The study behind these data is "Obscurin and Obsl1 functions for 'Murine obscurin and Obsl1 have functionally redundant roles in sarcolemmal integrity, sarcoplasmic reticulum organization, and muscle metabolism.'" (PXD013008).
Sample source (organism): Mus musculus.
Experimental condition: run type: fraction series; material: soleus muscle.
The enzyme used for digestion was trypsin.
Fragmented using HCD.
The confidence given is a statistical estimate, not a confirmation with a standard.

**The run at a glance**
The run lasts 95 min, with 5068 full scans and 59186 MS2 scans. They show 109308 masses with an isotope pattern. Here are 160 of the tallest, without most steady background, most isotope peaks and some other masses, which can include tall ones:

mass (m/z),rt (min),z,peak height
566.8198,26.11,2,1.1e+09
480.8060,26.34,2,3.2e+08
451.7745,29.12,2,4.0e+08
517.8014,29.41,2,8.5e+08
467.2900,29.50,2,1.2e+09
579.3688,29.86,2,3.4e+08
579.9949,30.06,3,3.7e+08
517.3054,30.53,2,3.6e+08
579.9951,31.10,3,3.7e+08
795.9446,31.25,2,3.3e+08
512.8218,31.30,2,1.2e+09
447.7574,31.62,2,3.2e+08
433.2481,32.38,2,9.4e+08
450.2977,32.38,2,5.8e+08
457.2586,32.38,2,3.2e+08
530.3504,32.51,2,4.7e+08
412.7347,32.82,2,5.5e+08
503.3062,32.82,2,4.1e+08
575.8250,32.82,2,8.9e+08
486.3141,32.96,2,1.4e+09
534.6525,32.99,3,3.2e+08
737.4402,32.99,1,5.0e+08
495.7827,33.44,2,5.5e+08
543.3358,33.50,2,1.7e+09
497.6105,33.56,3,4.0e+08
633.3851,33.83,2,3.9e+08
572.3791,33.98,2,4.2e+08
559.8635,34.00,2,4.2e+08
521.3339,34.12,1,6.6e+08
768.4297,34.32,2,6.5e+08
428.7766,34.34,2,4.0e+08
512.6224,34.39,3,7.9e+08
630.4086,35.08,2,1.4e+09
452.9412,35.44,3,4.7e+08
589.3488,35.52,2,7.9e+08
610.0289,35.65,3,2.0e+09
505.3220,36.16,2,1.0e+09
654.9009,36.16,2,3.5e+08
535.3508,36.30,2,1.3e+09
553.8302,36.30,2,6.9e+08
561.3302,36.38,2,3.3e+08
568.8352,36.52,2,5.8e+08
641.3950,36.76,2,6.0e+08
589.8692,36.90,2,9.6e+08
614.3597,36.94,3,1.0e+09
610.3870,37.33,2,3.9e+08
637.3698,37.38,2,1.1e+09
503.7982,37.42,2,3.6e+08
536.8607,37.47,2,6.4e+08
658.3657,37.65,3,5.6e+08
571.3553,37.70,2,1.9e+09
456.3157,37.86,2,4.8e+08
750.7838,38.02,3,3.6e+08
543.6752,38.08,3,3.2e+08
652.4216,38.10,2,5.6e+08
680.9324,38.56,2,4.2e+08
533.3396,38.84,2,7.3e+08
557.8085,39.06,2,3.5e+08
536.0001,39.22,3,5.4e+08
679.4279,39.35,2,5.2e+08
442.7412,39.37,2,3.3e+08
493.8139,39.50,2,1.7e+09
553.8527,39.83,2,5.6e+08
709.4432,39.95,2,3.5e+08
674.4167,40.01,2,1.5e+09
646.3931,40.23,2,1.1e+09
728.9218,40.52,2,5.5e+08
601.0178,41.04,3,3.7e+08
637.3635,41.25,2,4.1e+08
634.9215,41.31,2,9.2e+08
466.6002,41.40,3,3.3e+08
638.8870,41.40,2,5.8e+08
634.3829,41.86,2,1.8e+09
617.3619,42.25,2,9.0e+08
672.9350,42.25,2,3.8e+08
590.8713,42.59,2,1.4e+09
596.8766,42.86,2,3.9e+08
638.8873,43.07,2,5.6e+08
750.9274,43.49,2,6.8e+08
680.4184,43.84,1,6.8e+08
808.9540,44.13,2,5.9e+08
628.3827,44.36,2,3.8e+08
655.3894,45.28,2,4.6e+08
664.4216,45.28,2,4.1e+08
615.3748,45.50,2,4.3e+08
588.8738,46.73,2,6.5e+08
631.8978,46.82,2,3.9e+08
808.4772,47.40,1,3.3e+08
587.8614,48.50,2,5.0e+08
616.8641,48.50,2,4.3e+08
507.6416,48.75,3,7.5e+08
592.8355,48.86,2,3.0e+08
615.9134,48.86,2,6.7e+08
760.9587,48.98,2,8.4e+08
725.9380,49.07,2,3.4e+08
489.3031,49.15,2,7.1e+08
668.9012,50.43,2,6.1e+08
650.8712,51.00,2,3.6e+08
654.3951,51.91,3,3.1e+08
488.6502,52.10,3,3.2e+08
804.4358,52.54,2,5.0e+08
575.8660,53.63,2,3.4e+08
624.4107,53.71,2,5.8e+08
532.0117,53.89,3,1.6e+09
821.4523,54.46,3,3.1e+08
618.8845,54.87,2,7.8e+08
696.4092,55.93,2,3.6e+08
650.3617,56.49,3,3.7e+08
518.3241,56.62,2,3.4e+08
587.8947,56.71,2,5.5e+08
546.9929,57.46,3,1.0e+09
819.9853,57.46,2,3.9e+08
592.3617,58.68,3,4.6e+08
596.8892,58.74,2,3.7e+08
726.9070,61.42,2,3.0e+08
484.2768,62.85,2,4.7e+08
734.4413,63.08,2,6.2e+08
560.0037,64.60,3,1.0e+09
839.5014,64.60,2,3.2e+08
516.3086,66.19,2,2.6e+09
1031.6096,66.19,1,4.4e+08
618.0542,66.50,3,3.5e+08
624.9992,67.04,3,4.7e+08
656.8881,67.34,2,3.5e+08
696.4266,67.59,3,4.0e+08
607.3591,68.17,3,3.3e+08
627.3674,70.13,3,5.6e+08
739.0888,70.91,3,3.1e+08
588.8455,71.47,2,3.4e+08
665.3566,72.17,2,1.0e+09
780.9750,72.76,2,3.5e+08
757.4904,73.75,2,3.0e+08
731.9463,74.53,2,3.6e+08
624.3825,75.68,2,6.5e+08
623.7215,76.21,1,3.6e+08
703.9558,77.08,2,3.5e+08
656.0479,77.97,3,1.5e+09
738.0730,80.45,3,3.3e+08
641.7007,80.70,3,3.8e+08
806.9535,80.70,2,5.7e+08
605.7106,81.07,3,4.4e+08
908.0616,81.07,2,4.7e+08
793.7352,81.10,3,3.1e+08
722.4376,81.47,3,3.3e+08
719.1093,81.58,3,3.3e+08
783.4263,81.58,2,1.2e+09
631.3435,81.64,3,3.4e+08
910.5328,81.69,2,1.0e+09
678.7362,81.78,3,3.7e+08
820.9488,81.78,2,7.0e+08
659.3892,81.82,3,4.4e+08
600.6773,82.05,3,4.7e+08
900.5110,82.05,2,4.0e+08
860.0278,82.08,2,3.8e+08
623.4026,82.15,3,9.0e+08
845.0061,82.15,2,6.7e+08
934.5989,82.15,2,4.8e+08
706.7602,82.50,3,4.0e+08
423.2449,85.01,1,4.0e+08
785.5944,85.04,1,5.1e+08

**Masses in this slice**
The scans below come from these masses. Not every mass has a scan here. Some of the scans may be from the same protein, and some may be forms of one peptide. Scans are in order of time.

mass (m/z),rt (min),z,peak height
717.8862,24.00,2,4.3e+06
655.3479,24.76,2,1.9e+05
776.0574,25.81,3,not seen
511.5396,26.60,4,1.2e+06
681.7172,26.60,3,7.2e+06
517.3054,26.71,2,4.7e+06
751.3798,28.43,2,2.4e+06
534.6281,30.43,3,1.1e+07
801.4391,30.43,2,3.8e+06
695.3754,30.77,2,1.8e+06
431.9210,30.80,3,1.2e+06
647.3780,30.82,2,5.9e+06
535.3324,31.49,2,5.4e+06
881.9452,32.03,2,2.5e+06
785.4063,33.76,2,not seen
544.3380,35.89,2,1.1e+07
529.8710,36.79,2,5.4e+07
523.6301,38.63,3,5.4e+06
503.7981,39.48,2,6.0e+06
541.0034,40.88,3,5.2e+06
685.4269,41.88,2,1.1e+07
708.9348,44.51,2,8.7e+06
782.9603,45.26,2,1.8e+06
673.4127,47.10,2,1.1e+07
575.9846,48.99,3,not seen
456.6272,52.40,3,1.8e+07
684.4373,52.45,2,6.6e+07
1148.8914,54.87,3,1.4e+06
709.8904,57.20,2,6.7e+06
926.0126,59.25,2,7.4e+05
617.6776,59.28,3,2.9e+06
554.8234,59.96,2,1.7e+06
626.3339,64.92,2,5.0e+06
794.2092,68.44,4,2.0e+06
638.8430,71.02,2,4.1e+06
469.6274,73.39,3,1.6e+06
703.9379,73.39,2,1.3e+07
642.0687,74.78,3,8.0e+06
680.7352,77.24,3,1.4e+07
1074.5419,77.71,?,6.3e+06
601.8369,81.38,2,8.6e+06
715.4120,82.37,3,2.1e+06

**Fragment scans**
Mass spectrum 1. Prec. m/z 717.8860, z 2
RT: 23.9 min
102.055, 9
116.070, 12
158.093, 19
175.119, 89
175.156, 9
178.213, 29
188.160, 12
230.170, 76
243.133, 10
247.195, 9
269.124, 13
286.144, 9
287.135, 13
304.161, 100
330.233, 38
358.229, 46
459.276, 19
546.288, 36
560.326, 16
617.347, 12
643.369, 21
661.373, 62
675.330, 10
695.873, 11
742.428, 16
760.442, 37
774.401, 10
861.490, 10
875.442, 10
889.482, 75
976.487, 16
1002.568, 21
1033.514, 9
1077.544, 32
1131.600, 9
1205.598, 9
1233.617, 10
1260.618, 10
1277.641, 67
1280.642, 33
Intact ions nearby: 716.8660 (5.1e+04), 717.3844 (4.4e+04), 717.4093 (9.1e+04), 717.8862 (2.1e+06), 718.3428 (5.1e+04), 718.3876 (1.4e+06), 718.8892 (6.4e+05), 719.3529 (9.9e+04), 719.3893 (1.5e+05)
Ions assigned: {"imm. E": 102.055, "y1-NH3": 158.093, "y1": 175.119, "intact tag": 230.170, "EL internal": 243.133, "y2-NH3": 287.135, "y2": 304.161, "a1": 330.233, "b1": 358.229, "b2": 459.276, "y4": 546.288, "b3": 560.326, "b4": 661.373, "y5": 675.330, "b5-H2O": 742.428, "b5": 760.442, "y6": 774.401, "a6": 861.490, "y7": 875.442, "b6": 889.482, "y8": 976.487, "b7": 1002.568, "y9": 1077.544, "b8": 1131.600}
Top candidate: (tmt)-QTTTVELEER
Posterior probability: 99%
From: Myomesin-3 (Myom3, A2ABU4)

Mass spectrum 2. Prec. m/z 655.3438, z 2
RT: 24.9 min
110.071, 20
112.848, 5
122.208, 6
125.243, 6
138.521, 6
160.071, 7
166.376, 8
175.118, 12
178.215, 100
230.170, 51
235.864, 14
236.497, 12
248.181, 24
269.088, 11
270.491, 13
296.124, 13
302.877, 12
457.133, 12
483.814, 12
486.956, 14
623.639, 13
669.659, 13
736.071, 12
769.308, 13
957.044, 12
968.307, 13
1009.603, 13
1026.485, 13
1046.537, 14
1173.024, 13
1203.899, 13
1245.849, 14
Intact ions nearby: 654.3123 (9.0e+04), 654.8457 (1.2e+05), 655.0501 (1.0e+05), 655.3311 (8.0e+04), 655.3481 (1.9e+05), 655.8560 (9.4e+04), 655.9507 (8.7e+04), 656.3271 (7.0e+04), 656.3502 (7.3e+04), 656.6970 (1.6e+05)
Ions assigned: none made
Top candidate: none found

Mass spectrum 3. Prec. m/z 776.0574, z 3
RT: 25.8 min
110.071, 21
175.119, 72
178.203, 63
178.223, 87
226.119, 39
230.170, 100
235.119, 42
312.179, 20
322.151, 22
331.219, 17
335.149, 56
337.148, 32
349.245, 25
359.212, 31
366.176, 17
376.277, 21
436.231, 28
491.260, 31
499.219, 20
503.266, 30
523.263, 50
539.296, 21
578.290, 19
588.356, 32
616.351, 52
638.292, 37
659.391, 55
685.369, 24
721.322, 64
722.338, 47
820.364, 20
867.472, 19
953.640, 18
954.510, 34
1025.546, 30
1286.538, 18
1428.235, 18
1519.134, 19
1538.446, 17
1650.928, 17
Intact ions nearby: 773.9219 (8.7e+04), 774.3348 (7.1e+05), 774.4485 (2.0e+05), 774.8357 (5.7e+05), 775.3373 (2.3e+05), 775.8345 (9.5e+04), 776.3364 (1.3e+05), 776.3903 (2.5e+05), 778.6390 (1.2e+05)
Ions assigned: {"imm. H": 110.071, "y1": 175.119, "y2": 312.179, "b4": 491.260, "y4": 539.296, "b5": 578.290, "y7": 867.472, "y8": 954.510, "y9": 1025.546}
Top candidate: (ac)-TLPHSPGSAGEPQASQTVQVHR
Posterior probability: 90%
From: Myomesin-3 (Myom3, A2ABU4)

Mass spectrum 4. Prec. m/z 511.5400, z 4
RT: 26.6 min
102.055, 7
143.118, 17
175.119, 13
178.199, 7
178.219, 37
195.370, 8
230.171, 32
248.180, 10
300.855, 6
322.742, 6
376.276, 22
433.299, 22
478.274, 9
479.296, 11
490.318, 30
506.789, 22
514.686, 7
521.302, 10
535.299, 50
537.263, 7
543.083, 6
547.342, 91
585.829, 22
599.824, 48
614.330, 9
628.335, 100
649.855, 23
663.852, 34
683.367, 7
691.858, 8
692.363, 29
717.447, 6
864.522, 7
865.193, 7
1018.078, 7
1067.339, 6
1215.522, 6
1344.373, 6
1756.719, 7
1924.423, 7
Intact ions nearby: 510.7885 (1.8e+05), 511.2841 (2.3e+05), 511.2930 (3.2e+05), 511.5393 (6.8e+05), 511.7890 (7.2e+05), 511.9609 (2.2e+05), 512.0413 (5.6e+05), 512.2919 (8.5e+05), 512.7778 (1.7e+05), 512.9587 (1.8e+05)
Ions assigned: {"imm. E": 102.055, "intact tag": 230.171, "y1": 376.276, "y2": 433.299, "b8++": 478.274, "y3": 490.318, "b9++": 506.789, "b10++": 535.299, "y4": 547.342, "b11++": 599.824, "b12++": 628.335, "b13++": 663.852, "b14-H2O++": 683.367, "b14++": 692.363, "y6": 717.447}
Top candidate: (tmt)-RPITGGSGGGEGAGLGGGK(tmt)
Posterior probability: 99%
From: Four and a half LIM domains protein 3 (Fhl3, Q9R059)

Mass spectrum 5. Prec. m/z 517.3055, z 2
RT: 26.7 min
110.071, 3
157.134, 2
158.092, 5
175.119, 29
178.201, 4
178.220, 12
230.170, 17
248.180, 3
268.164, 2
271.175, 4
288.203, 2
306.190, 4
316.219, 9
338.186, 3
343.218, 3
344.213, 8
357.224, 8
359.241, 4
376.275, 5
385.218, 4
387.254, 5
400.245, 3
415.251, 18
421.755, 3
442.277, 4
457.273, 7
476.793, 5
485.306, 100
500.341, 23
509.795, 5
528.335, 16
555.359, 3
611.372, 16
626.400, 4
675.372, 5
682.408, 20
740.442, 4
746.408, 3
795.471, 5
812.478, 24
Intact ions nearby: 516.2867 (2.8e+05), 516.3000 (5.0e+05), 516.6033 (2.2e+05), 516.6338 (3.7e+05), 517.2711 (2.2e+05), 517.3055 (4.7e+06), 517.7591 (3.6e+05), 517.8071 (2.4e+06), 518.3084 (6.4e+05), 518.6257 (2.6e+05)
Ions assigned: {"y1-NH3": 158.092, "y1": 175.119, "intact tag": 230.170, "y2-NH3": 271.175, "y2": 288.203, "a1": 316.219, "b1": 344.213, "y3": 359.241, "a2": 387.254, "b2": 415.251, "y4-CH4SO": 442.277, "prec-CH4SO++": 485.306, "a3": 500.341, "b3": 528.335, "y5-CH4SO": 555.359, "b4-CH4SO": 611.372, "y6-CH4SO": 626.400, "b4": 675.372, "b5-CH4SO": 682.408, "b5": 746.408}
Top candidate: (tmt)-NAIM(ox)AIR
Posterior probability: 98%
From: Isocitrate dehydrogenase [NAD] subunit gamma 1, mitochondrial (Idh3g, P70404) (or a close relative)

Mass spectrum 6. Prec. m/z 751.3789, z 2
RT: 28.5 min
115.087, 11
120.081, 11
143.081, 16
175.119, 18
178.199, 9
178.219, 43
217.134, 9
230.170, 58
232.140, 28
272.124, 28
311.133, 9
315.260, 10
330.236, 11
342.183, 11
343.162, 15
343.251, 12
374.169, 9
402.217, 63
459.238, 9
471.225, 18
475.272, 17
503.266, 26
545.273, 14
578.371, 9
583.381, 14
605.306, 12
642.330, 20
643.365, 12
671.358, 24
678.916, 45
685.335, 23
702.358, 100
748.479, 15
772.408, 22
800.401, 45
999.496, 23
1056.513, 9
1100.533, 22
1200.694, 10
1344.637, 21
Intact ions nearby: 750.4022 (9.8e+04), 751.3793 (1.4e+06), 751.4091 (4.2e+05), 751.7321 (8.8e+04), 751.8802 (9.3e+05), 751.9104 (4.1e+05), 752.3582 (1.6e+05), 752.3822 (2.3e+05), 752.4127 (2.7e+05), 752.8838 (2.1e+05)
Ions assigned: {"imm. F": 120.081, "y1": 175.119, "intact tag": 230.170, "y2": 232.140, "PPF internal": 342.183, "PFE internal": 374.169, "b2": 402.217, "EPPF internal": 471.225, "a3": 475.272, "b3": 503.266, "y5": 605.306, "a5": 643.365, "b5": 671.358, "y6-NH3": 685.335, "y6": 702.358, "a6": 772.408, "b6": 800.401, "y9": 999.496, "y10": 1100.533}
Top candidate: (tmt)-GDTPAEPPFEGR
Posterior probability: 99%
From: Basal cell adhesion molecule (Bcam, Q9R069)

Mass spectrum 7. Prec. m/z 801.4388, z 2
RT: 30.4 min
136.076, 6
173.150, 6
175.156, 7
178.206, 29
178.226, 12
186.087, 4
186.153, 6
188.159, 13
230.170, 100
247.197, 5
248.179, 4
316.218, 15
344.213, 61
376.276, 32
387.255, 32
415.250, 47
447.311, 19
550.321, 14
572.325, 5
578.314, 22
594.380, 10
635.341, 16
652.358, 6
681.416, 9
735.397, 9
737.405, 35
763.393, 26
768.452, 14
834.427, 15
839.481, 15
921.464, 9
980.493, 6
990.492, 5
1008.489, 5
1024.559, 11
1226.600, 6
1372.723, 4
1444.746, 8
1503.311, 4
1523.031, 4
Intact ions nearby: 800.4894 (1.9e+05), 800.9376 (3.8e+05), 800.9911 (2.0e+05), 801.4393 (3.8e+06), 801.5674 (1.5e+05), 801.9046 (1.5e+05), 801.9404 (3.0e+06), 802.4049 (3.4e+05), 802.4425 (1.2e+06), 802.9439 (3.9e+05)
Ions assigned: {"imm. Y": 136.076, "GQ internal": 186.087, "intact tag": 230.170, "a1": 316.218, "b1": 344.213, "y1": 376.276, "a2": 387.255, "b2": 415.250, "y2": 447.311, "a3": 550.321, "b3": 578.314, "y3": 594.380, "b4": 635.341, "y4": 681.416, "a5": 735.397, "b5": 763.393, "y5": 768.452, "b6": 834.427, "y6": 839.481, "b7": 921.464, "a8": 980.493, "b8-H2O": 990.492, "b8": 1008.489, "y8": 1024.559, "b10": 1226.600}
Top candidate: (tmt)-NAYGQASSFAK(tmt)
Posterior probability: 99%
From: Myomesin-3 (Myom3, A2ABU4)

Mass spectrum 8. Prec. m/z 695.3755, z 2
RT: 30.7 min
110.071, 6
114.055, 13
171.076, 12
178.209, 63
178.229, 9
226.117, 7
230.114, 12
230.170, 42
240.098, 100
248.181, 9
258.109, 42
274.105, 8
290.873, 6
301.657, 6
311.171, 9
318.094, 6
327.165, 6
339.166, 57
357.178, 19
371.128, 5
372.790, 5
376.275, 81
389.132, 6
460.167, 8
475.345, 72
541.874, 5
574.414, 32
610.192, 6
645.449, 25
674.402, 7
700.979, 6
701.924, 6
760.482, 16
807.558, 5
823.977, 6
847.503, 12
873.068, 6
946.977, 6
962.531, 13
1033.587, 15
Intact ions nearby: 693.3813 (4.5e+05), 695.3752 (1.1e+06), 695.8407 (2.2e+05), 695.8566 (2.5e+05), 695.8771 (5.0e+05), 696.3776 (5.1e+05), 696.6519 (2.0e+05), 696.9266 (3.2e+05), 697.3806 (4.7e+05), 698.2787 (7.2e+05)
Ions assigned: {"b1": 114.055, "b2": 171.076, "a3": 230.114, "intact tag": 230.170, "b3-H2O": 240.098, "b3": 258.109, "ADS internal": 274.105, "DSD internal": 318.094, "b4-H2O": 339.166, "b4": 357.178, "y1": 376.275, "ADSD internal": 389.132, "y2": 475.345, "y3": 574.414, "y4": 645.449, "y5": 760.482, "y6": 847.503, "y7": 962.531, "y8": 1033.587}
Top candidate: (ac)-AGSVADSDAVVK(tmt)
Posterior probability: 99%
From: Galectin-related protein (Lgalsl, Q8VED9)

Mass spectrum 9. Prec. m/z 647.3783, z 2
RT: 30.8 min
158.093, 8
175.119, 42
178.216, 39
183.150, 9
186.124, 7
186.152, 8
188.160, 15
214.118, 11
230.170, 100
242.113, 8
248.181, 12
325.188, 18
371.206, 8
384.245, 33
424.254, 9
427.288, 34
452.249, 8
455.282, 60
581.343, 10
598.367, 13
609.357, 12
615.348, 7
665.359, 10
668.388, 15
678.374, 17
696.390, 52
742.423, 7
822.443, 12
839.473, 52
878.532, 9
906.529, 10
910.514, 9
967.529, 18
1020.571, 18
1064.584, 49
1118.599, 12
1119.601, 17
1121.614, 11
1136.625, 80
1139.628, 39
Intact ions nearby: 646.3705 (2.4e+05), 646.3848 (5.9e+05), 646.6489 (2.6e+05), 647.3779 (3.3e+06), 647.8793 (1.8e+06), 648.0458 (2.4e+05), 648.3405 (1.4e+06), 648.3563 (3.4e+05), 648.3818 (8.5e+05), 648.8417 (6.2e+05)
Ions assigned: {"y1-NH3": 158.093, "y1": 175.119, "NV-CO internal": 186.124, "NV internal": 214.118, "intact tag": 230.170, "PGS internal": 242.113, "PLN internal": 325.188, "y3-NH3": 371.206, "b2": 384.245, "PLNV internal": 424.254, "a3": 427.288, "PGSPL internal": 452.249, "b3": 455.282, "y5-NH3": 581.343, "y5": 598.367, "b5": 609.357, "b6-H2O": 678.374, "b6": 696.390, "y7": 742.423, "y8-NH3": 822.443, "y8": 839.473, "a8": 878.532, "b8": 906.529, "y9": 910.514, "y10": 967.529, "b9": 1020.571}
Top candidate: (tmt)-PGAPGSPLNVR
Posterior probability: 99%
From: Myomesin-3 (Myom3, A2ABU4)

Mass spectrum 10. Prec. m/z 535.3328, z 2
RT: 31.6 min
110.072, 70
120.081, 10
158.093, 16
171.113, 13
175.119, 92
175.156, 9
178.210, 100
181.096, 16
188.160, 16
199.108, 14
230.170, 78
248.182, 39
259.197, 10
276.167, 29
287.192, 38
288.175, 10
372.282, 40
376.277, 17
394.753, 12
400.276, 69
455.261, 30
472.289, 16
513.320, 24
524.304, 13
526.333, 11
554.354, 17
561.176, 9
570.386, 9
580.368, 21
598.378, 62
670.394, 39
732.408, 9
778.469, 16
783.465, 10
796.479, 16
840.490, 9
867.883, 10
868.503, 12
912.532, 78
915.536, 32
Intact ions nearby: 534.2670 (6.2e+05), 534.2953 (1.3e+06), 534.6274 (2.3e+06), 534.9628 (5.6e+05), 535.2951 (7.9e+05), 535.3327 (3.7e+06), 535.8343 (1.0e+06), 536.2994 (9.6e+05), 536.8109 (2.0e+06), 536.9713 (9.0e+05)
Ions assigned: {"y1-NH3": 158.093, "PT-CO internal": 171.113, "y1": 175.119, "PT-H2O internal": 181.096, "PT internal": 199.108, "intact tag": 230.170, "a1": 259.197, "b1": 287.192, "a2": 372.282, "b2": 400.276, "y4-NH3": 455.261, "y4": 472.289, "prec-H2O++": 526.333, "a4": 570.386, "b4-H2O": 580.368, "b4": 598.378, "y6": 670.394, "b6-H2O": 778.469, "b6": 796.479}
Top candidate: (tmt)-GLPTPTVR
Posterior probability: 98%
From: Basal cell adhesion molecule (Bcam, Q9R069)

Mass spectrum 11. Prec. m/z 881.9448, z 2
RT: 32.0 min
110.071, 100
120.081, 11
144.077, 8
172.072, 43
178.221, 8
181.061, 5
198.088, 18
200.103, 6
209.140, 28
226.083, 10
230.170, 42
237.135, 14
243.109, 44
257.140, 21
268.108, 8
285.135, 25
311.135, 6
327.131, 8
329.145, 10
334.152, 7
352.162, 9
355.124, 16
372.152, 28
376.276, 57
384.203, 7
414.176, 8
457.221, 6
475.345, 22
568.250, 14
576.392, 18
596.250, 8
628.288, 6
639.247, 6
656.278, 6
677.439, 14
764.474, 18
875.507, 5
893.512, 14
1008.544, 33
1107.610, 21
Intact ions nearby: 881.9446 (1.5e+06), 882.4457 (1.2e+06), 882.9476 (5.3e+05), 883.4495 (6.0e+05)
Ions assigned: {"imm. F": 120.081, "intact tag": 230.170, "y1": 376.276}
Top candidate: (ac)-ASPPDTDGFSDVRK(tmt)
Posterior probability: 60%
Close rivals: another sequence or form (prob. 40%)
From: Insulin receptor substrate 1 (Irs1, P35569), if the peptide is right

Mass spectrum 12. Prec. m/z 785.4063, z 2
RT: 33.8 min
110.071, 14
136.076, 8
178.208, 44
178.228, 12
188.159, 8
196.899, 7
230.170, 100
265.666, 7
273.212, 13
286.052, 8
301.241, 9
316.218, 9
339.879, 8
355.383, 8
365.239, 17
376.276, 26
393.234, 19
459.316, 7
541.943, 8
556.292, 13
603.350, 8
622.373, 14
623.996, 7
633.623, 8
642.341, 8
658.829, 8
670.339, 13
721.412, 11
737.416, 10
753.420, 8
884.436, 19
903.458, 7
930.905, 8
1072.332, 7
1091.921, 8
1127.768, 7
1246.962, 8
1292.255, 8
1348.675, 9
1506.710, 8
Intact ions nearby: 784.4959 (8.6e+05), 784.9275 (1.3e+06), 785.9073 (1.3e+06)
Ions assigned: {"imm. Y": 136.076, "intact tag": 230.170, "a1": 365.239, "y1": 376.276, "b1": 393.234, "y2-CH4SO": 459.316, "b2": 556.292, "y3-CH4SO": 622.373, "a3": 642.341, "b3": 670.339, "b5": 884.436}
Top candidate: (tmt)-YYNVDYM(ox)K(tmt)
Posterior probability: 99%
From: Myomesin-3 (Myom3, A2ABU4)

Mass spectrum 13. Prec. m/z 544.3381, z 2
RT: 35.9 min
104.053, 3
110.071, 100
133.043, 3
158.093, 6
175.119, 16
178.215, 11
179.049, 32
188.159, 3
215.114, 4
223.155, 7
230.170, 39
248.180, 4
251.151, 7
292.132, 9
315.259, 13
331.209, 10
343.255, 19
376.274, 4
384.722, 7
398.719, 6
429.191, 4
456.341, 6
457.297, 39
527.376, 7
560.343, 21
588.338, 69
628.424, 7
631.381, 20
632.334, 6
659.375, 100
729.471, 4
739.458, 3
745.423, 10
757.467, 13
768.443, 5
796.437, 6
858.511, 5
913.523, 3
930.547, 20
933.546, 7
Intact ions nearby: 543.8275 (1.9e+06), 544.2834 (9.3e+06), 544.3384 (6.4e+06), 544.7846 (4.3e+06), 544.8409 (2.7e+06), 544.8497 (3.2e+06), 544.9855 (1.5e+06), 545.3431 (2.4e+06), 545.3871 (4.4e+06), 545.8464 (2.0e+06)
Ions assigned: {"y1-NH3": 158.093, "y1": 175.119, "y2-NH3": 215.114, "intact tag": 230.170, "a1": 315.259, "y3": 331.209, "b1": 343.255, "b2": 456.341, "b3": 527.376, "b4": 628.424, "y6": 632.334, "a5": 729.471, "b5-H2O": 739.458, "y7": 745.423, "b5": 757.467}
Top candidate: (tmt)-LLATEVGR
Posterior probability: 99%
From: Transmembrane protein 182 (Tmem182, B2RVY9) (or a close relative)

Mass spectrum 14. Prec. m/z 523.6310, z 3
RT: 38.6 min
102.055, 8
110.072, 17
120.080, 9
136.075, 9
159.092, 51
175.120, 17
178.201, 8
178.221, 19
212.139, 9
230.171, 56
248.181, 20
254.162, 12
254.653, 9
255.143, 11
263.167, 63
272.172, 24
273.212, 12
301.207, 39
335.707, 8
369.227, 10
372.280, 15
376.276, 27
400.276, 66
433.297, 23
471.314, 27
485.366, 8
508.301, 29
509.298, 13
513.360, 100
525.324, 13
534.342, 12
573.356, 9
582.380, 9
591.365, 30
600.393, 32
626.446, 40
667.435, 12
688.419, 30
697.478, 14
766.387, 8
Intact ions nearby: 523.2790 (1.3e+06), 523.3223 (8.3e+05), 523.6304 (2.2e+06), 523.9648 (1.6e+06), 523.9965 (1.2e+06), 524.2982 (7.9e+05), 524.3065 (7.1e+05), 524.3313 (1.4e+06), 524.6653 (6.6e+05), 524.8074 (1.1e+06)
Ions assigned: {"imm. E": 102.055, "imm. W": 159.092, "y1": 175.120, "intact tag": 230.171, "y2-H2O": 254.162, "y4-NH3++": 254.653, "y2-NH3": 255.143, "y4++": 263.167, "y2": 272.172, "a1": 273.212, "b1": 301.207, "a2": 372.280, "b2": 400.276, "a3": 485.366, "y4-NH3": 508.301, "b3": 513.360, "y4": 525.324, "b4-H2O": 582.380, "b4": 600.393, "y6-NH3": 766.387}
Top candidate: (tmt)-AVLSWEEPRPR
Posterior probability: 99%
From: Myomesin-3 (Myom3, A2ABU4)

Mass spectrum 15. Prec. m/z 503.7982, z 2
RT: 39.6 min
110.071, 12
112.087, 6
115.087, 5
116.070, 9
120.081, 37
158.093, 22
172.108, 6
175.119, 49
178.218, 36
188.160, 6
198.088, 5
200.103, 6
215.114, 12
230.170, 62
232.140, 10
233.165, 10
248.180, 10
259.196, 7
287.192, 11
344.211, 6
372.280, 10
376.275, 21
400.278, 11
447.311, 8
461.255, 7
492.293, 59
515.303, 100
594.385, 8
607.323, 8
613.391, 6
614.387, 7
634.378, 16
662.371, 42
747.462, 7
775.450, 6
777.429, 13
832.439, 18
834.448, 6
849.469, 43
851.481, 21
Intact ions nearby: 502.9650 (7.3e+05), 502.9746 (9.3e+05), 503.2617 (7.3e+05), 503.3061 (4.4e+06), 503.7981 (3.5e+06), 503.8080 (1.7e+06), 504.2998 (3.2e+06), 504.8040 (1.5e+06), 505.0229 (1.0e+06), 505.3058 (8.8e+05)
Ions assigned: {"imm. R-NH3": 112.087, "imm. F": 120.081, "y1-NH3": 158.093, "y1": 175.119, "y2-NH3": 215.114, "intact tag": 230.170, "y2": 232.140, "a1": 259.196, "b1": 287.192, "a2": 372.280, "b2": 400.278, "y4": 492.293, "b3": 515.303, "y5": 607.323, "a4": 634.378, "b4": 662.371, "a5": 747.462, "b5": 775.450}
Top candidate: (tmt)-GIDFIGR
Posterior probability: 99%
From: Pyruvate dehydrogenase phosphatase regulatory subunit, mitochondrial (Pdpr, Q7TSQ8)

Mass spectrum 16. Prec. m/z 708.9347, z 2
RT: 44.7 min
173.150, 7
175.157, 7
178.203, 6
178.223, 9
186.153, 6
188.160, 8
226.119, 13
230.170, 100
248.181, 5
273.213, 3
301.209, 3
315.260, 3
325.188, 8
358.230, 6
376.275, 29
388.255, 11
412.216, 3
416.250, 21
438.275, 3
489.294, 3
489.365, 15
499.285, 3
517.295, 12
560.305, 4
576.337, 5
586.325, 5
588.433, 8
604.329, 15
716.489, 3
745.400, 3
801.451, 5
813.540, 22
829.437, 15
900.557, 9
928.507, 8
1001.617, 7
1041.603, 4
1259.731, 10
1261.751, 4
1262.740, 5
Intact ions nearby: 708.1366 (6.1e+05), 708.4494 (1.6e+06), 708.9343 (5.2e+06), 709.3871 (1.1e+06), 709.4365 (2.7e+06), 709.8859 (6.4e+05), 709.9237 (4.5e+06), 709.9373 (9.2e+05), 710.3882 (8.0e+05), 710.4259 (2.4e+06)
Ions assigned: {"PQ internal": 226.119, "intact tag": 230.170, "PQV internal": 325.188, "y1": 376.275, "a1": 388.255, "SPQV internal": 412.216, "b1": 416.250, "PQVI internal": 438.275, "a2": 489.294, "y2": 489.365, "b2-H2O": 499.285, "b2": 517.295, "a3": 576.337, "b3-H2O": 586.325, "y3": 588.433, "b3": 604.329, "y4": 716.489, "a5": 801.451, "y5": 813.540, "b5": 829.437, "y6": 900.557, "b6": 928.507, "y7": 1001.617, "b7": 1041.603}
Top candidate: (tmt)-WTSPQVIK(tmt)
Posterior probability: 99%
From: Delta-1-pyrroline-5-carboxylate dehydrogenase, mitochondrial (Aldh4a1, Q8CHT0)

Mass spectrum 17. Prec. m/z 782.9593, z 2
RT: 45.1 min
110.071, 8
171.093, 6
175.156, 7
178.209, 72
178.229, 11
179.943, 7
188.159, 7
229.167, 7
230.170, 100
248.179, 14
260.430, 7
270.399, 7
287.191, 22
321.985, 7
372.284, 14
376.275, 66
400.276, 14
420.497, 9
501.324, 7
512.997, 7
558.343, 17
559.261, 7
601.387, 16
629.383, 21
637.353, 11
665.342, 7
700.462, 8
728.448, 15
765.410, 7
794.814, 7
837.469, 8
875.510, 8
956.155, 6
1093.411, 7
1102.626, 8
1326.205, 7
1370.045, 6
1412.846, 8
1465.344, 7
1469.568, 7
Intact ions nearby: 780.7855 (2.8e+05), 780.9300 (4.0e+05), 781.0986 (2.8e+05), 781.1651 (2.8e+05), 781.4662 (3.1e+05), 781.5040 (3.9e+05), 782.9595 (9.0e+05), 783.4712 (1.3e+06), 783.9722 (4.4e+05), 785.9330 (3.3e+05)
Ions assigned: {"intact tag": 230.170, "b1": 287.191, "a2": 372.284, "y1": 376.275, "b2": 400.276, "b3": 501.324, "b4": 558.343, "a5": 601.387, "b5": 629.383, "b6": 728.448, "y5": 837.469, "b7": 875.510}
Top candidate: (tmt)-GLTGAVFAQDK(tmt)
Posterior probability: 99%
From: Delta-1-pyrroline-5-carboxylate dehydrogenase, mitochondrial (Aldh4a1, Q8CHT0)

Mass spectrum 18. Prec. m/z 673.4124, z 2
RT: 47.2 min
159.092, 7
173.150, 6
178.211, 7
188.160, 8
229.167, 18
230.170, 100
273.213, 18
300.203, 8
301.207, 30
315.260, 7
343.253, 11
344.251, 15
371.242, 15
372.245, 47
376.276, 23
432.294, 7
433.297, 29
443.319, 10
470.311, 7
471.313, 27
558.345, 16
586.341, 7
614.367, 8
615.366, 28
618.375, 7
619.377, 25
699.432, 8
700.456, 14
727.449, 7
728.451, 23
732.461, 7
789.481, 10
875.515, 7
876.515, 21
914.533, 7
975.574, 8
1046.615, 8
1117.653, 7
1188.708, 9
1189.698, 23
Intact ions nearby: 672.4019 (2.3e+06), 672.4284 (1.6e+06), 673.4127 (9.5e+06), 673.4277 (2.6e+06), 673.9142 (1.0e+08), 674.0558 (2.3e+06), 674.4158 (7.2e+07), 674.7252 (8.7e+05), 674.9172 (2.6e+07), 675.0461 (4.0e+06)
Ions assigned: {"intact tag": 230.170, "a1": 273.213, "b1": 301.207, "y1": 376.276, "y2": 433.297, "a3": 443.319, "b3": 471.313, "b4": 558.345, "y5": 618.375, "a6": 700.456, "b6": 728.451, "y8": 875.515}
Top candidate: (tmt)-AGLSLGGGAGK(tmt)
Posterior probability: 98%
From: Pyruvate dehydrogenase phosphatase regulatory subunit, mitochondrial (Pdpr, Q7TSQ8)

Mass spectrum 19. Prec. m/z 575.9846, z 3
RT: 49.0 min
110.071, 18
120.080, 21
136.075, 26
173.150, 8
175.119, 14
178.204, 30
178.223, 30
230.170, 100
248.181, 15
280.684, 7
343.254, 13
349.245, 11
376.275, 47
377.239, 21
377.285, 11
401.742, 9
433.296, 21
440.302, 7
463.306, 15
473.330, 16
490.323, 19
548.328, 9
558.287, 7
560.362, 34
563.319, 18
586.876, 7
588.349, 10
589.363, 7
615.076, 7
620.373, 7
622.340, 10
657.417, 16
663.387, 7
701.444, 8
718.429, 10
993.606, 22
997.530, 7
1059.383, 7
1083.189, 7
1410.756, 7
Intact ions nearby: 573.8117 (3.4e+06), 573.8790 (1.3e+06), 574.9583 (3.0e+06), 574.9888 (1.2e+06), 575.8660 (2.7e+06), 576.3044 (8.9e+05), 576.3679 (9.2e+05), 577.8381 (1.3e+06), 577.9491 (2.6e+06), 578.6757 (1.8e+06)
Ions assigned: {"imm. F": 120.080, "imm. Y": 136.075, "intact tag": 230.170, "y3++": 280.684, "a1": 349.245, "y1": 376.275, "b1": 377.239, "y2": 463.306, "y3": 560.362, "b2": 563.319, "y4": 657.417}
Top candidate: (tmt)-FWYTNQPPSK(tmt)
Posterior probability: 99%
From: Transmembrane protein 182 (Tmem182, B2RVY9)

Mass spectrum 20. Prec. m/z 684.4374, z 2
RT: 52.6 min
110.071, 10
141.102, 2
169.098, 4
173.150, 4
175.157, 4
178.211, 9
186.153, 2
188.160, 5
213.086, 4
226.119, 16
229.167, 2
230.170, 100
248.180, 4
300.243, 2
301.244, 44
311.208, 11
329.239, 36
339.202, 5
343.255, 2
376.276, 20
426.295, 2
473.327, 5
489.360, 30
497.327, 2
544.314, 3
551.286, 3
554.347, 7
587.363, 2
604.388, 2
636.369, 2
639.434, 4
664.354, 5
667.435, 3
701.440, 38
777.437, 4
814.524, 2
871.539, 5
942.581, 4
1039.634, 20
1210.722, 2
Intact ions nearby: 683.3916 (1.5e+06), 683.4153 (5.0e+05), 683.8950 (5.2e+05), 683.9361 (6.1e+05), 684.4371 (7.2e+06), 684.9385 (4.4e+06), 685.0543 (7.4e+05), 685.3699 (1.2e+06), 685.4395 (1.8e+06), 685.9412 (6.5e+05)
Ions assigned: {"PA-CO internal": 141.102, "PA internal": 169.098, "PD internal": 213.086, "PAG internal": 226.119, "intact tag": 230.170, "a1": 301.244, "b1": 329.239, "PAGL internal": 339.202, "y1": 376.276, "b2": 426.295, "y2": 489.360, "b3": 497.327, "PAGLPD internal": 551.286, "b4": 554.347, "y3-NH3": 587.363, "y3": 604.388, "b5": 667.435, "y4": 701.440, "y5": 814.524, "y6": 871.539, "y7": 942.581, "y8": 1039.634}
Top candidate: (tmt)-VPAGLPDLK(tmt)
Posterior probability: 99%
From: Biglycan (Bgn, P28653)

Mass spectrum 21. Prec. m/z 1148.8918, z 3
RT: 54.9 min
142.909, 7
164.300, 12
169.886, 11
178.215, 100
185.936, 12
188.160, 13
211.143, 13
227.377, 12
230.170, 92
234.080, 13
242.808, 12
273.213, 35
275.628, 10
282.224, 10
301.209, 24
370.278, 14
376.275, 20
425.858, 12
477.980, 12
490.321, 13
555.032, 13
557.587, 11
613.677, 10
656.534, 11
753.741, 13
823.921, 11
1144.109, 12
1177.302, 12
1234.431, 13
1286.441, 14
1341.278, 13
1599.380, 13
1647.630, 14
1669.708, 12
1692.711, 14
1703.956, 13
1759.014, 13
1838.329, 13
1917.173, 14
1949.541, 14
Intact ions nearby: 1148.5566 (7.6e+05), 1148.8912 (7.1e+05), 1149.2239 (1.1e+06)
Ions assigned: none made
Top candidate: unknown

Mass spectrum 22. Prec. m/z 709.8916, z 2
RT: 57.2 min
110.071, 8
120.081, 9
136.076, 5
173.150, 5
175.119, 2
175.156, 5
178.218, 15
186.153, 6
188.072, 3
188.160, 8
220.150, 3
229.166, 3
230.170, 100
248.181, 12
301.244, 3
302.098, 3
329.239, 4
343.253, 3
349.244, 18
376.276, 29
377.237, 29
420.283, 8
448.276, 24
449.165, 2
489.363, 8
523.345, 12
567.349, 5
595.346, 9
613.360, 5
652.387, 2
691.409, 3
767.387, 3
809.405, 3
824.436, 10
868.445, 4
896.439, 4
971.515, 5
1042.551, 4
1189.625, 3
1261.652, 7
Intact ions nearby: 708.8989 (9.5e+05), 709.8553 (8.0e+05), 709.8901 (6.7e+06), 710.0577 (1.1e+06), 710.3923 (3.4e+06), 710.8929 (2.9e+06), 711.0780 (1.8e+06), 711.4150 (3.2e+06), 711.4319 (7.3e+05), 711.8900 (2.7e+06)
Ions assigned: {"imm. F": 120.081, "intact tag": 230.170, "a1": 349.244, "y1": 376.276, "b1": 377.237, "a2": 420.283, "b2": 448.276, "y2": 523.345, "a6": 868.445, "b6": 896.439, "y6": 971.515, "y7": 1042.551}
Top candidate: (tmt)-FADTMTFK(tmt)
Posterior probability: 45%
Close rivals: another sequence or form (prob. 55%)
From: UDP-glucuronosyltransferase (Ugt1a8, D3Z748), if the peptide is right

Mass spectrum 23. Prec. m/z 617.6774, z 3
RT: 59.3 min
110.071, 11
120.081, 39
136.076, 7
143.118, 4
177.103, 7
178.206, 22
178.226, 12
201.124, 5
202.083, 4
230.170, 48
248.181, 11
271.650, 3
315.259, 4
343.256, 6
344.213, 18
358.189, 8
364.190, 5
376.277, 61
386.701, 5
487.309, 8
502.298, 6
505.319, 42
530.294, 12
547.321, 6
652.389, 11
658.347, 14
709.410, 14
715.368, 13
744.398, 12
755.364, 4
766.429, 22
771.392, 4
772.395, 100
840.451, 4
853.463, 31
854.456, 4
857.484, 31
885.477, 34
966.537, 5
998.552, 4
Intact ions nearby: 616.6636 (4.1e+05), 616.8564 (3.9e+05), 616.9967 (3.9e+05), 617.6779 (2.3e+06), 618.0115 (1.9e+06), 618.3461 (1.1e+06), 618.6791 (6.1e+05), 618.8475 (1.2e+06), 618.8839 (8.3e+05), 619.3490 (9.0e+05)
Ions assigned: {"imm. F": 120.081, "LS internal": 201.124, "SGG internal": 202.083, "intact tag": 230.170, "b1": 344.213, "y1": 376.277, "y2-H2O": 487.309, "a2": 502.298, "y2": 505.319, "b2": 530.294, "y3": 652.389, "b3": 658.347, "y4": 709.410, "b4": 715.368, "a5": 744.398, "b5-NH3": 755.364, "y5": 766.429, "b5": 772.395, "y6": 853.463, "a6": 857.484, "b6": 885.477, "y7": 966.537, "b7": 998.552}
Top candidate: (tmt)-NWQGGILSGGFEK(tmt)
Posterior probability: 99%
From: Pyruvate dehydrogenase phosphatase regulatory subunit, mitochondrial (Pdpr, Q7TSQ8)

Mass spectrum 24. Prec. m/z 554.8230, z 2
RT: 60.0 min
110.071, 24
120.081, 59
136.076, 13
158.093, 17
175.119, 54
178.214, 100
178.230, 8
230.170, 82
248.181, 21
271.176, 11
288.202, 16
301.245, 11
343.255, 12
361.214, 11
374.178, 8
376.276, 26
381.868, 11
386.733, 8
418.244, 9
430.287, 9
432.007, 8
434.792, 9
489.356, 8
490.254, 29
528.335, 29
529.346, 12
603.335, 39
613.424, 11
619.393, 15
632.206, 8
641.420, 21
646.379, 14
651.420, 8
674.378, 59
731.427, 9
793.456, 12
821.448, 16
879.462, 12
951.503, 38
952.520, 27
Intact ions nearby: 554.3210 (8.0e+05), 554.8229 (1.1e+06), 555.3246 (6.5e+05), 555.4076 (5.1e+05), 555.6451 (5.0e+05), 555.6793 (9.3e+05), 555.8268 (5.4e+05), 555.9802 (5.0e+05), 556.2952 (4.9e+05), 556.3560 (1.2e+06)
Ions assigned: {"imm. F": 120.081, "y1-NH3": 158.093, "y1": 175.119, "intact tag": 230.170, "y2-NH3": 271.176, "y2": 288.202, "b1": 361.214, "y3-NH3": 418.244, "b2": 490.254, "b3": 603.335, "y5": 619.393, "a4": 646.379, "b4": 674.378, "b5": 821.448}
Top candidate: (tmt)-MELAFLR
Posterior probability: 99%
From: Myomesin-3 (Myom3, A2ABU4)

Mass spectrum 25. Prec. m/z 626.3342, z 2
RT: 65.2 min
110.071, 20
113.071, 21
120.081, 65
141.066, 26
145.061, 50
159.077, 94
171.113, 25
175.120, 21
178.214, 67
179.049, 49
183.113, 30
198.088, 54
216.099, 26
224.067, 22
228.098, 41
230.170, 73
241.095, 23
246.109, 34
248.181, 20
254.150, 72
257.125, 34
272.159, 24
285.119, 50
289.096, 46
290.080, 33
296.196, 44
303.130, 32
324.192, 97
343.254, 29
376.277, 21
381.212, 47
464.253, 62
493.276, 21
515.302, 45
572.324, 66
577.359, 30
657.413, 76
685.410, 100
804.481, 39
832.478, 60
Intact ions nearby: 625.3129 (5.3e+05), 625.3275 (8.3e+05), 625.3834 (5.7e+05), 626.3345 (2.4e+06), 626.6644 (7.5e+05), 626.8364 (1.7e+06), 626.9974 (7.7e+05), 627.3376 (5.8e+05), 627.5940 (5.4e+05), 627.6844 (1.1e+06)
Ions assigned: {"imm. F": 120.081, "y1": 179.049, "intact tag": 230.170, "y2-H2O": 289.096, "y2-NH3": 290.080, "b1": 343.254, "b3": 515.302, "b4": 572.324, "a5": 657.413, "b5": 685.410, "a6": 804.481, "b6": 832.478}
Top candidate: (tmt)-LGDGLFLQC(cam)
Posterior probability: 99%
From: Isocitrate dehydrogenase [NAD] subunit gamma 1, mitochondrial (Idh3g, P70404) (or a close relative)

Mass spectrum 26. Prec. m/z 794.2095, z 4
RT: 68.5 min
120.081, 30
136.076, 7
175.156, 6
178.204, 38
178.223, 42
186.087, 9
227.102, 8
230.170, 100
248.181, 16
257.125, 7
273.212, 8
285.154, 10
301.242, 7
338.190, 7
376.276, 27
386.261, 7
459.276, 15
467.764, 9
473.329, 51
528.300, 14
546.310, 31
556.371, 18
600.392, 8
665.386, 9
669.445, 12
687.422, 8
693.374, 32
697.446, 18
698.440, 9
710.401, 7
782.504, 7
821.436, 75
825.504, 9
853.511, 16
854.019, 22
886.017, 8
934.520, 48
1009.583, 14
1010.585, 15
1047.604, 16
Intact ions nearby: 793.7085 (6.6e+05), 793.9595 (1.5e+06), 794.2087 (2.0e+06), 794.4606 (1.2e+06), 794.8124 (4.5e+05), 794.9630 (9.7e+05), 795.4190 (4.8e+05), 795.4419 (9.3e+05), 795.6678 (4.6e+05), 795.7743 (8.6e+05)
Ions assigned: {"imm. F": 120.081, "QG internal": 186.087, "PE internal": 227.102, "intact tag": 230.170, "QGA internal": 257.125, "VQG internal": 285.154, "y1": 376.276, "b2": 459.276, "y2": 473.329, "b3-H2O": 528.300, "b3": 546.310, "ELK(tmt) internal": 600.392, "a4": 665.386, "b4": 693.374, "PELK(tmt) internal": 697.446, "b5": 821.436, "b6": 934.520, "y7-CH4SO": 1009.583, "y7-CH4SO iso1": 1010.585, "b7": 1047.604}
Top candidate: (tmt)-TQSFQLIVQGAPELK(tmt)PNEIM(ox)PK(tmt) picked at isotope +2
Posterior probability: 85%
Close rivals: another sequence or form (prob. 15%)
From: Basal cell adhesion molecule (Bcam, Q9R069)

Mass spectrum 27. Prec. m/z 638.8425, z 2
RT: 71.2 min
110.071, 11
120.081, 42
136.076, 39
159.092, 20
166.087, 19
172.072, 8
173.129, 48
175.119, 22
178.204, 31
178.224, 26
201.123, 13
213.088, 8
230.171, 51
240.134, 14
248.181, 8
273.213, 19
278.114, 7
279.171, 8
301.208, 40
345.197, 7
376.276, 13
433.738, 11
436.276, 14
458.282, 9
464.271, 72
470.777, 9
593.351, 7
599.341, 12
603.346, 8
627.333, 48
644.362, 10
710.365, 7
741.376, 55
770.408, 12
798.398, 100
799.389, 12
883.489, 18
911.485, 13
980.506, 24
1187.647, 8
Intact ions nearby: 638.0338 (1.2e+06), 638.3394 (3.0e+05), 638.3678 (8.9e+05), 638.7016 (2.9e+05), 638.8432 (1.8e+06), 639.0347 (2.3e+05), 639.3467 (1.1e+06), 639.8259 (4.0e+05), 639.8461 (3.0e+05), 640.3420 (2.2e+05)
Ions assigned: {"imm. F": 120.081, "imm. Y": 136.076, "y1": 166.087, "NG internal": 172.072, "IS-CO internal": 173.129, "IS internal": 201.123, "intact tag": 230.171, "a1": 273.213, "YN internal": 278.114, "y2": 279.171, "b1": 301.208, "a2": 436.276, "b2": 464.271, "a3": 599.341, "b3": 627.333, "b4": 741.376, "a5": 770.408, "b5": 798.398, "a6": 883.489, "b6": 911.485, "b7-H2O": 980.506}
Top candidate: (tmt)-AYYNGISLF
Posterior probability: 99%
From: Biglycan (Bgn, P28653)

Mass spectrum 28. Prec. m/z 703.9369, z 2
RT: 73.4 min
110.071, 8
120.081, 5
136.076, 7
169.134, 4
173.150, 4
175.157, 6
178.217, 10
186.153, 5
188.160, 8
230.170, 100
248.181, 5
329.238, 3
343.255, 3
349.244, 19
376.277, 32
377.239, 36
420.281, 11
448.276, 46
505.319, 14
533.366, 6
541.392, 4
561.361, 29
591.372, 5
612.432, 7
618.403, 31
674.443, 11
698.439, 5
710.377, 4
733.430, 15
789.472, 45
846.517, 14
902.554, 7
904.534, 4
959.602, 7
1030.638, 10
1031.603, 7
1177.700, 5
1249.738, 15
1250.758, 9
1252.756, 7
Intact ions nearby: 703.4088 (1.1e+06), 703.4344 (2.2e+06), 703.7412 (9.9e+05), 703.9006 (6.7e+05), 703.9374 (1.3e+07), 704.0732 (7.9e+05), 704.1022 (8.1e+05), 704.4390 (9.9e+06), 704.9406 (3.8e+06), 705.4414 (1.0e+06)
Ions assigned: {"imm. F": 120.081, "intact tag": 230.170, "a1": 349.244, "y1": 376.277, "b1": 377.239, "a2": 420.281, "b2": 448.276, "y2": 505.319, "a3": 533.366, "b3": 561.361, "y3": 618.403, "b4": 674.443, "y4": 733.430, "b5": 789.472, "y5": 846.517, "b6": 902.554, "y6": 959.602, "y7": 1030.638, "b7": 1031.603}
Top candidate: (tmt)-FALLDLEK(tmt)
Posterior probability: 99%
From: Myomesin-3 (Myom3, A2ABU4)

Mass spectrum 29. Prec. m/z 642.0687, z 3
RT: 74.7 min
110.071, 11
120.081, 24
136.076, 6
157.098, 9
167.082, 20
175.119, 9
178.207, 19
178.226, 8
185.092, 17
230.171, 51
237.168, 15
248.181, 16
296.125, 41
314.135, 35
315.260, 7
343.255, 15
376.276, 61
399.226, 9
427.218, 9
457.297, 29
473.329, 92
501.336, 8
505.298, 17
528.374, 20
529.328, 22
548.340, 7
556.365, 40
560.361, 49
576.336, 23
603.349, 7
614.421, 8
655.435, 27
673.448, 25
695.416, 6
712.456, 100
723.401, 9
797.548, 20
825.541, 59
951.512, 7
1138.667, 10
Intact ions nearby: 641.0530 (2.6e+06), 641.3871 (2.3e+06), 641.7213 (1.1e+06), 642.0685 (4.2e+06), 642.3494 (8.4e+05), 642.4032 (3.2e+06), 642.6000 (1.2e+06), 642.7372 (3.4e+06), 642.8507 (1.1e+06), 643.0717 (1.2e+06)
Ions assigned: {"VG internal": 157.098, "PS-H2O internal": 167.082, "PS internal": 185.092, "intact tag": 230.171, "y2++": 237.168, "PSE-H2O internal": 296.125, "PSE internal": 314.135, "a1": 315.260, "b1": 343.255, "y1": 376.276, "IPSE internal": 427.218, "b2": 457.297, "y2": 473.329, "a3": 528.374, "b3": 556.365, "y3": 560.361, "b4": 655.435, "y4": 673.448, "b5": 712.456, "a6": 797.548, "b6": 825.541, "b9": 1138.667}
Top candidate: (tmt)-LNVVGIPSEIISPK(tmt)
Posterior probability: 99%
From: Pyruvate dehydrogenase phosphatase regulatory subunit, mitochondrial (Pdpr, Q7TSQ8)

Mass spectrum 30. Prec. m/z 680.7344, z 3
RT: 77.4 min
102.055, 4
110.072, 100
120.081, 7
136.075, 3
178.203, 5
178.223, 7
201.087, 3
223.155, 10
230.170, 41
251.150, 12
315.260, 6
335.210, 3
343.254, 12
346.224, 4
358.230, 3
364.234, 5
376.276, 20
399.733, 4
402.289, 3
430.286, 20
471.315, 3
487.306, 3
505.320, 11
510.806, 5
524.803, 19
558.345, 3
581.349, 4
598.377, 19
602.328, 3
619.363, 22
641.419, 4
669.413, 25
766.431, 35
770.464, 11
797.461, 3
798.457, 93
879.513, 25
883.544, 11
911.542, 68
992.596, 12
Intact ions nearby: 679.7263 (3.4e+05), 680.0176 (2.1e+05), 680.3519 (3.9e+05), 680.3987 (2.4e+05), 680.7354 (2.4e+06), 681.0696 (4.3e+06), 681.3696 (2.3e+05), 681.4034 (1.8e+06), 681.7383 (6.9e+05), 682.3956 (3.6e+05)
Ions assigned: {"imm. E": 102.055, "imm. H": 110.072, "imm. F": 120.081, "AE internal": 201.087, "LH-CO internal": 223.155, "intact tag": 230.170, "LH internal": 251.150, "a1": 315.260, "b1": 343.254, "LHL internal": 364.234, "y1": 376.276, "a2": 402.289, "b2": 430.286, "y2-H2O": 487.306, "y2": 505.320, "b8++": 524.803, "b9++": 581.349, "b4": 598.377, "y3": 619.363, "a5": 641.419, "b5": 669.413, "y4": 766.431, "a6": 770.464, "b6": 798.457, "y5": 879.513, "a7": 883.544, "b7": 911.542, "y6": 992.596}
Top candidate: (tmt)-LSPAAELHLIFNEK(tmt)
Posterior probability: 99%
From: Myomesin-3 (Myom3, A2ABU4)

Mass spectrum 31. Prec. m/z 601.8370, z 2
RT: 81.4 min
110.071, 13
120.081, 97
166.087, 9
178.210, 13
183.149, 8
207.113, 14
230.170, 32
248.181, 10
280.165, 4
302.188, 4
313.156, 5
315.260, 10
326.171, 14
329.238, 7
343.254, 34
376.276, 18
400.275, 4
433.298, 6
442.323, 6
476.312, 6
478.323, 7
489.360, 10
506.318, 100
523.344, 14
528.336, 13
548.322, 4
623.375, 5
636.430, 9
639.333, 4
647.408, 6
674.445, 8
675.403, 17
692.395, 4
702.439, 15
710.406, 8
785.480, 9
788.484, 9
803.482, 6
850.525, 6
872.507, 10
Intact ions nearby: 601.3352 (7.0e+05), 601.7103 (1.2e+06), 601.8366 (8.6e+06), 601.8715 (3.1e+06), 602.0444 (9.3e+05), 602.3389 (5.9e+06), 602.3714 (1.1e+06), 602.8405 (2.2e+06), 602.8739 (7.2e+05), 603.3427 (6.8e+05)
Ions assigned: {"imm. F": 120.081, "y1": 166.087, "intact tag": 230.170, "y2": 313.156, "a1": 315.260, "b1": 343.254, "a2": 478.323, "b2": 506.318, "a4": 674.445, "b4": 702.439, "b5-H2O": 785.480, "b5": 803.482, "b6-H2O": 872.507}
Top candidate: (tmt)-LYPVTSFF
Posterior probability: 99%
From: Pyruvate dehydrogenase phosphatase regulatory subunit, mitochondrial (Pdpr, Q7TSQ8)

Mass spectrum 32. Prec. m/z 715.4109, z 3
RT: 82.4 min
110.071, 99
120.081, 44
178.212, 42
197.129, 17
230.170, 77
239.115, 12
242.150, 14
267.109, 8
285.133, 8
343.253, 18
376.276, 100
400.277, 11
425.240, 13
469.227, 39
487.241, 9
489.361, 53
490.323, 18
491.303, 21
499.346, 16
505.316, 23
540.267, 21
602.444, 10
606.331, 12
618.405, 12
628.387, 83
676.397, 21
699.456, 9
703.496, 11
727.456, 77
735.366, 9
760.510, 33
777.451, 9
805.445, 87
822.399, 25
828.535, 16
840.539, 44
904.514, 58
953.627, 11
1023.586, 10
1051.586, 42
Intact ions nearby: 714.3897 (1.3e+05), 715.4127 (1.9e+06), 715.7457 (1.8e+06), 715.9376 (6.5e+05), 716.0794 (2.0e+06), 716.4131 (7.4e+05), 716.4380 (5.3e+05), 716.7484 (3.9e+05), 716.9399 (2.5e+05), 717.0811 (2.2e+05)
Ions assigned: {"intact tag": 230.170, "y1": 376.276, "b2": 400.277, "y2": 491.303, "b3": 499.346, "y3": 606.331, "b4": 628.387, "b5": 727.456, "y4": 735.366, "y5": 822.399, "b6": 840.539, "b7": 953.627}
Top candidate: (tmt)-GLVEVIIQQLSEDDK(tmt)
Posterior probability: 99%
From: Myomesin-3 (Myom3, A2ABU4)

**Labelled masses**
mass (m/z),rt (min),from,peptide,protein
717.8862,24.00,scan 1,(tmt)-QTTTVELEER,Myom3
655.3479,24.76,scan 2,unknown,-
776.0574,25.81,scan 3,(ac)-TLPHSPGSAGEPQASQTVQVHR,Myom3
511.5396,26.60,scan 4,(tmt)-RPITGGSGGGEGAGLGGGK(tmt),Fhl3
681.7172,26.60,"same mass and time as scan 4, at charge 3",(tmt)-RPITGGSGGGEGAGLGGGK(tmt),Fhl3
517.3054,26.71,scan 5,(tmt)-NAIM(ox)AIR,Idh3g (or a close relative)
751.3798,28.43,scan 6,(tmt)-GDTPAEPPFEGR,Bcam
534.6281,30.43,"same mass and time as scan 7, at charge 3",(tmt)-NAYGQASSFAK(tmt),Myom3
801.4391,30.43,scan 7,(tmt)-NAYGQASSFAK(tmt),Myom3
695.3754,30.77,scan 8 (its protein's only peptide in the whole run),(ac)-AGSVADSDAVVK(tmt),Lgalsl (rests on one peptide)
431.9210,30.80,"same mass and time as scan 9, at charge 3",(tmt)-PGAPGSPLNVR,Myom3
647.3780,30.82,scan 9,(tmt)-PGAPGSPLNVR,Myom3
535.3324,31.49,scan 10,(tmt)-GLPTPTVR,Bcam
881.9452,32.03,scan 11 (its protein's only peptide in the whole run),(ac)-ASPPDTDGFSDVRK(tmt) (uncertain),"Irs1, if the peptide is right (rests on one peptide)"
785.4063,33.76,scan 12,(tmt)-YYNVDYM(ox)K(tmt),Myom3
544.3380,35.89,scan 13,(tmt)-LLATEVGR,Tmem182 (or a close relative)
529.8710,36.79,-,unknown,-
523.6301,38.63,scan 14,(tmt)-AVLSWEEPRPR,Myom3
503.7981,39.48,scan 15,(tmt)-GIDFIGR,Pdpr
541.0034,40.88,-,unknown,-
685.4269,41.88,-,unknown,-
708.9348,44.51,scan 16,(tmt)-WTSPQVIK(tmt),Aldh4a1
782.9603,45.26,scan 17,(tmt)-GLTGAVFAQDK(tmt),Aldh4a1
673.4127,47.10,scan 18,(tmt)-AGLSLGGGAGK(tmt),Pdpr
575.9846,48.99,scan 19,(tmt)-FWYTNQPPSK(tmt),Tmem182
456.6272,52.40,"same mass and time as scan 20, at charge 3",(tmt)-VPAGLPDLK(tmt),Bgn
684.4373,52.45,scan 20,(tmt)-VPAGLPDLK(tmt),Bgn
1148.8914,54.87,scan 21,unknown,-
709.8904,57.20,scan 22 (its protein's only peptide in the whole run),(tmt)-FADTMTFK(tmt) (only a guess),"Ugt1a8, if the peptide is right (rests on one peptide)"
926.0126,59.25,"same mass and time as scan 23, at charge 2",(tmt)-NWQGGILSGGFEK(tmt),Pdpr
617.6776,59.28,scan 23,(tmt)-NWQGGILSGGFEK(tmt),Pdpr
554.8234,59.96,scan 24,(tmt)-MELAFLR,Myom3
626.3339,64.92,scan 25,(tmt)-LGDGLFLQC(cam),Idh3g (or a close relative)
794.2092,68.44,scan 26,(tmt)-TQSFQLIVQGAPELK(tmt)PNEIM(ox)PK(tmt) picked at isotope +2,Bcam
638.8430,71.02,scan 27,(tmt)-AYYNGISLF,Bgn
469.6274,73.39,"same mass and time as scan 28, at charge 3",(tmt)-FALLDLEK(tmt),Myom3
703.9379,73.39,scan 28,(tmt)-FALLDLEK(tmt),Myom3
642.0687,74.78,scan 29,(tmt)-LNVVGIPSEIISPK(tmt),Pdpr
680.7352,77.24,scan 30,(tmt)-LSPAAELHLIFNEK(tmt),Myom3
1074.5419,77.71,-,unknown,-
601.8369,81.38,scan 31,(tmt)-LYPVTSFF,Pdpr
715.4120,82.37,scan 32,(tmt)-GLVEVIIQQLSEDDK(tmt),Myom3

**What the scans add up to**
- Scans 1, 3, 7, 9, 12, 14, 24, 28, 30 and 32: 10 peptides of Myomesin-3 (Myom3, A2ABU4). These scans cover residues 2-23, 88-97, 111-117, 234-244, 371-381, 518-528, 561-568, 1033-1046, 1063-1077 and 1246-1253 of its 1439 residues.
- Scans 5 and 25: 2 peptides of Isocitrate dehydrogenase [NAD] subunit gamma 1, mitochondrial (Idh3g, P70404). These scans cover residues 102-108 and 227-235 of its 393 residues. Each could also come from a close relative.
- Scans 6, 10 and 26: 3 peptides of Basal cell adhesion molecule (Bcam, Q9R069). These scans cover residues 382-389, 431-452 and 483-494 of its 622 residues.
- Scans 13 and 19: 2 peptides of Transmembrane protein 182 (Tmem182, B2RVY9). These scans cover residues 31-38 and 75-84 of its 229 residues. 1 of the peptides could also come from a close relative.
- Scans 15, 18, 23, 29 and 31: 5 peptides of Pyruvate dehydrogenase phosphatase regulatory subunit, mitochondrial (Pdpr, Q7TSQ8). These scans cover residues 146-159, 294-306, 386-396, 745-751 and 854-861 of its 878 residues.
- Scans 16 and 17: 2 peptides of Delta-1-pyrroline-5-carboxylate dehydrogenase, mitochondrial (Aldh4a1, Q8CHT0). These scans cover residues 476-486 and 540-547 of its 562 residues.
- Scans 20 and 27: 2 peptides of Biglycan (Bgn, P28653). These scans cover residues 293-301 and 331-339 of its 369 residues.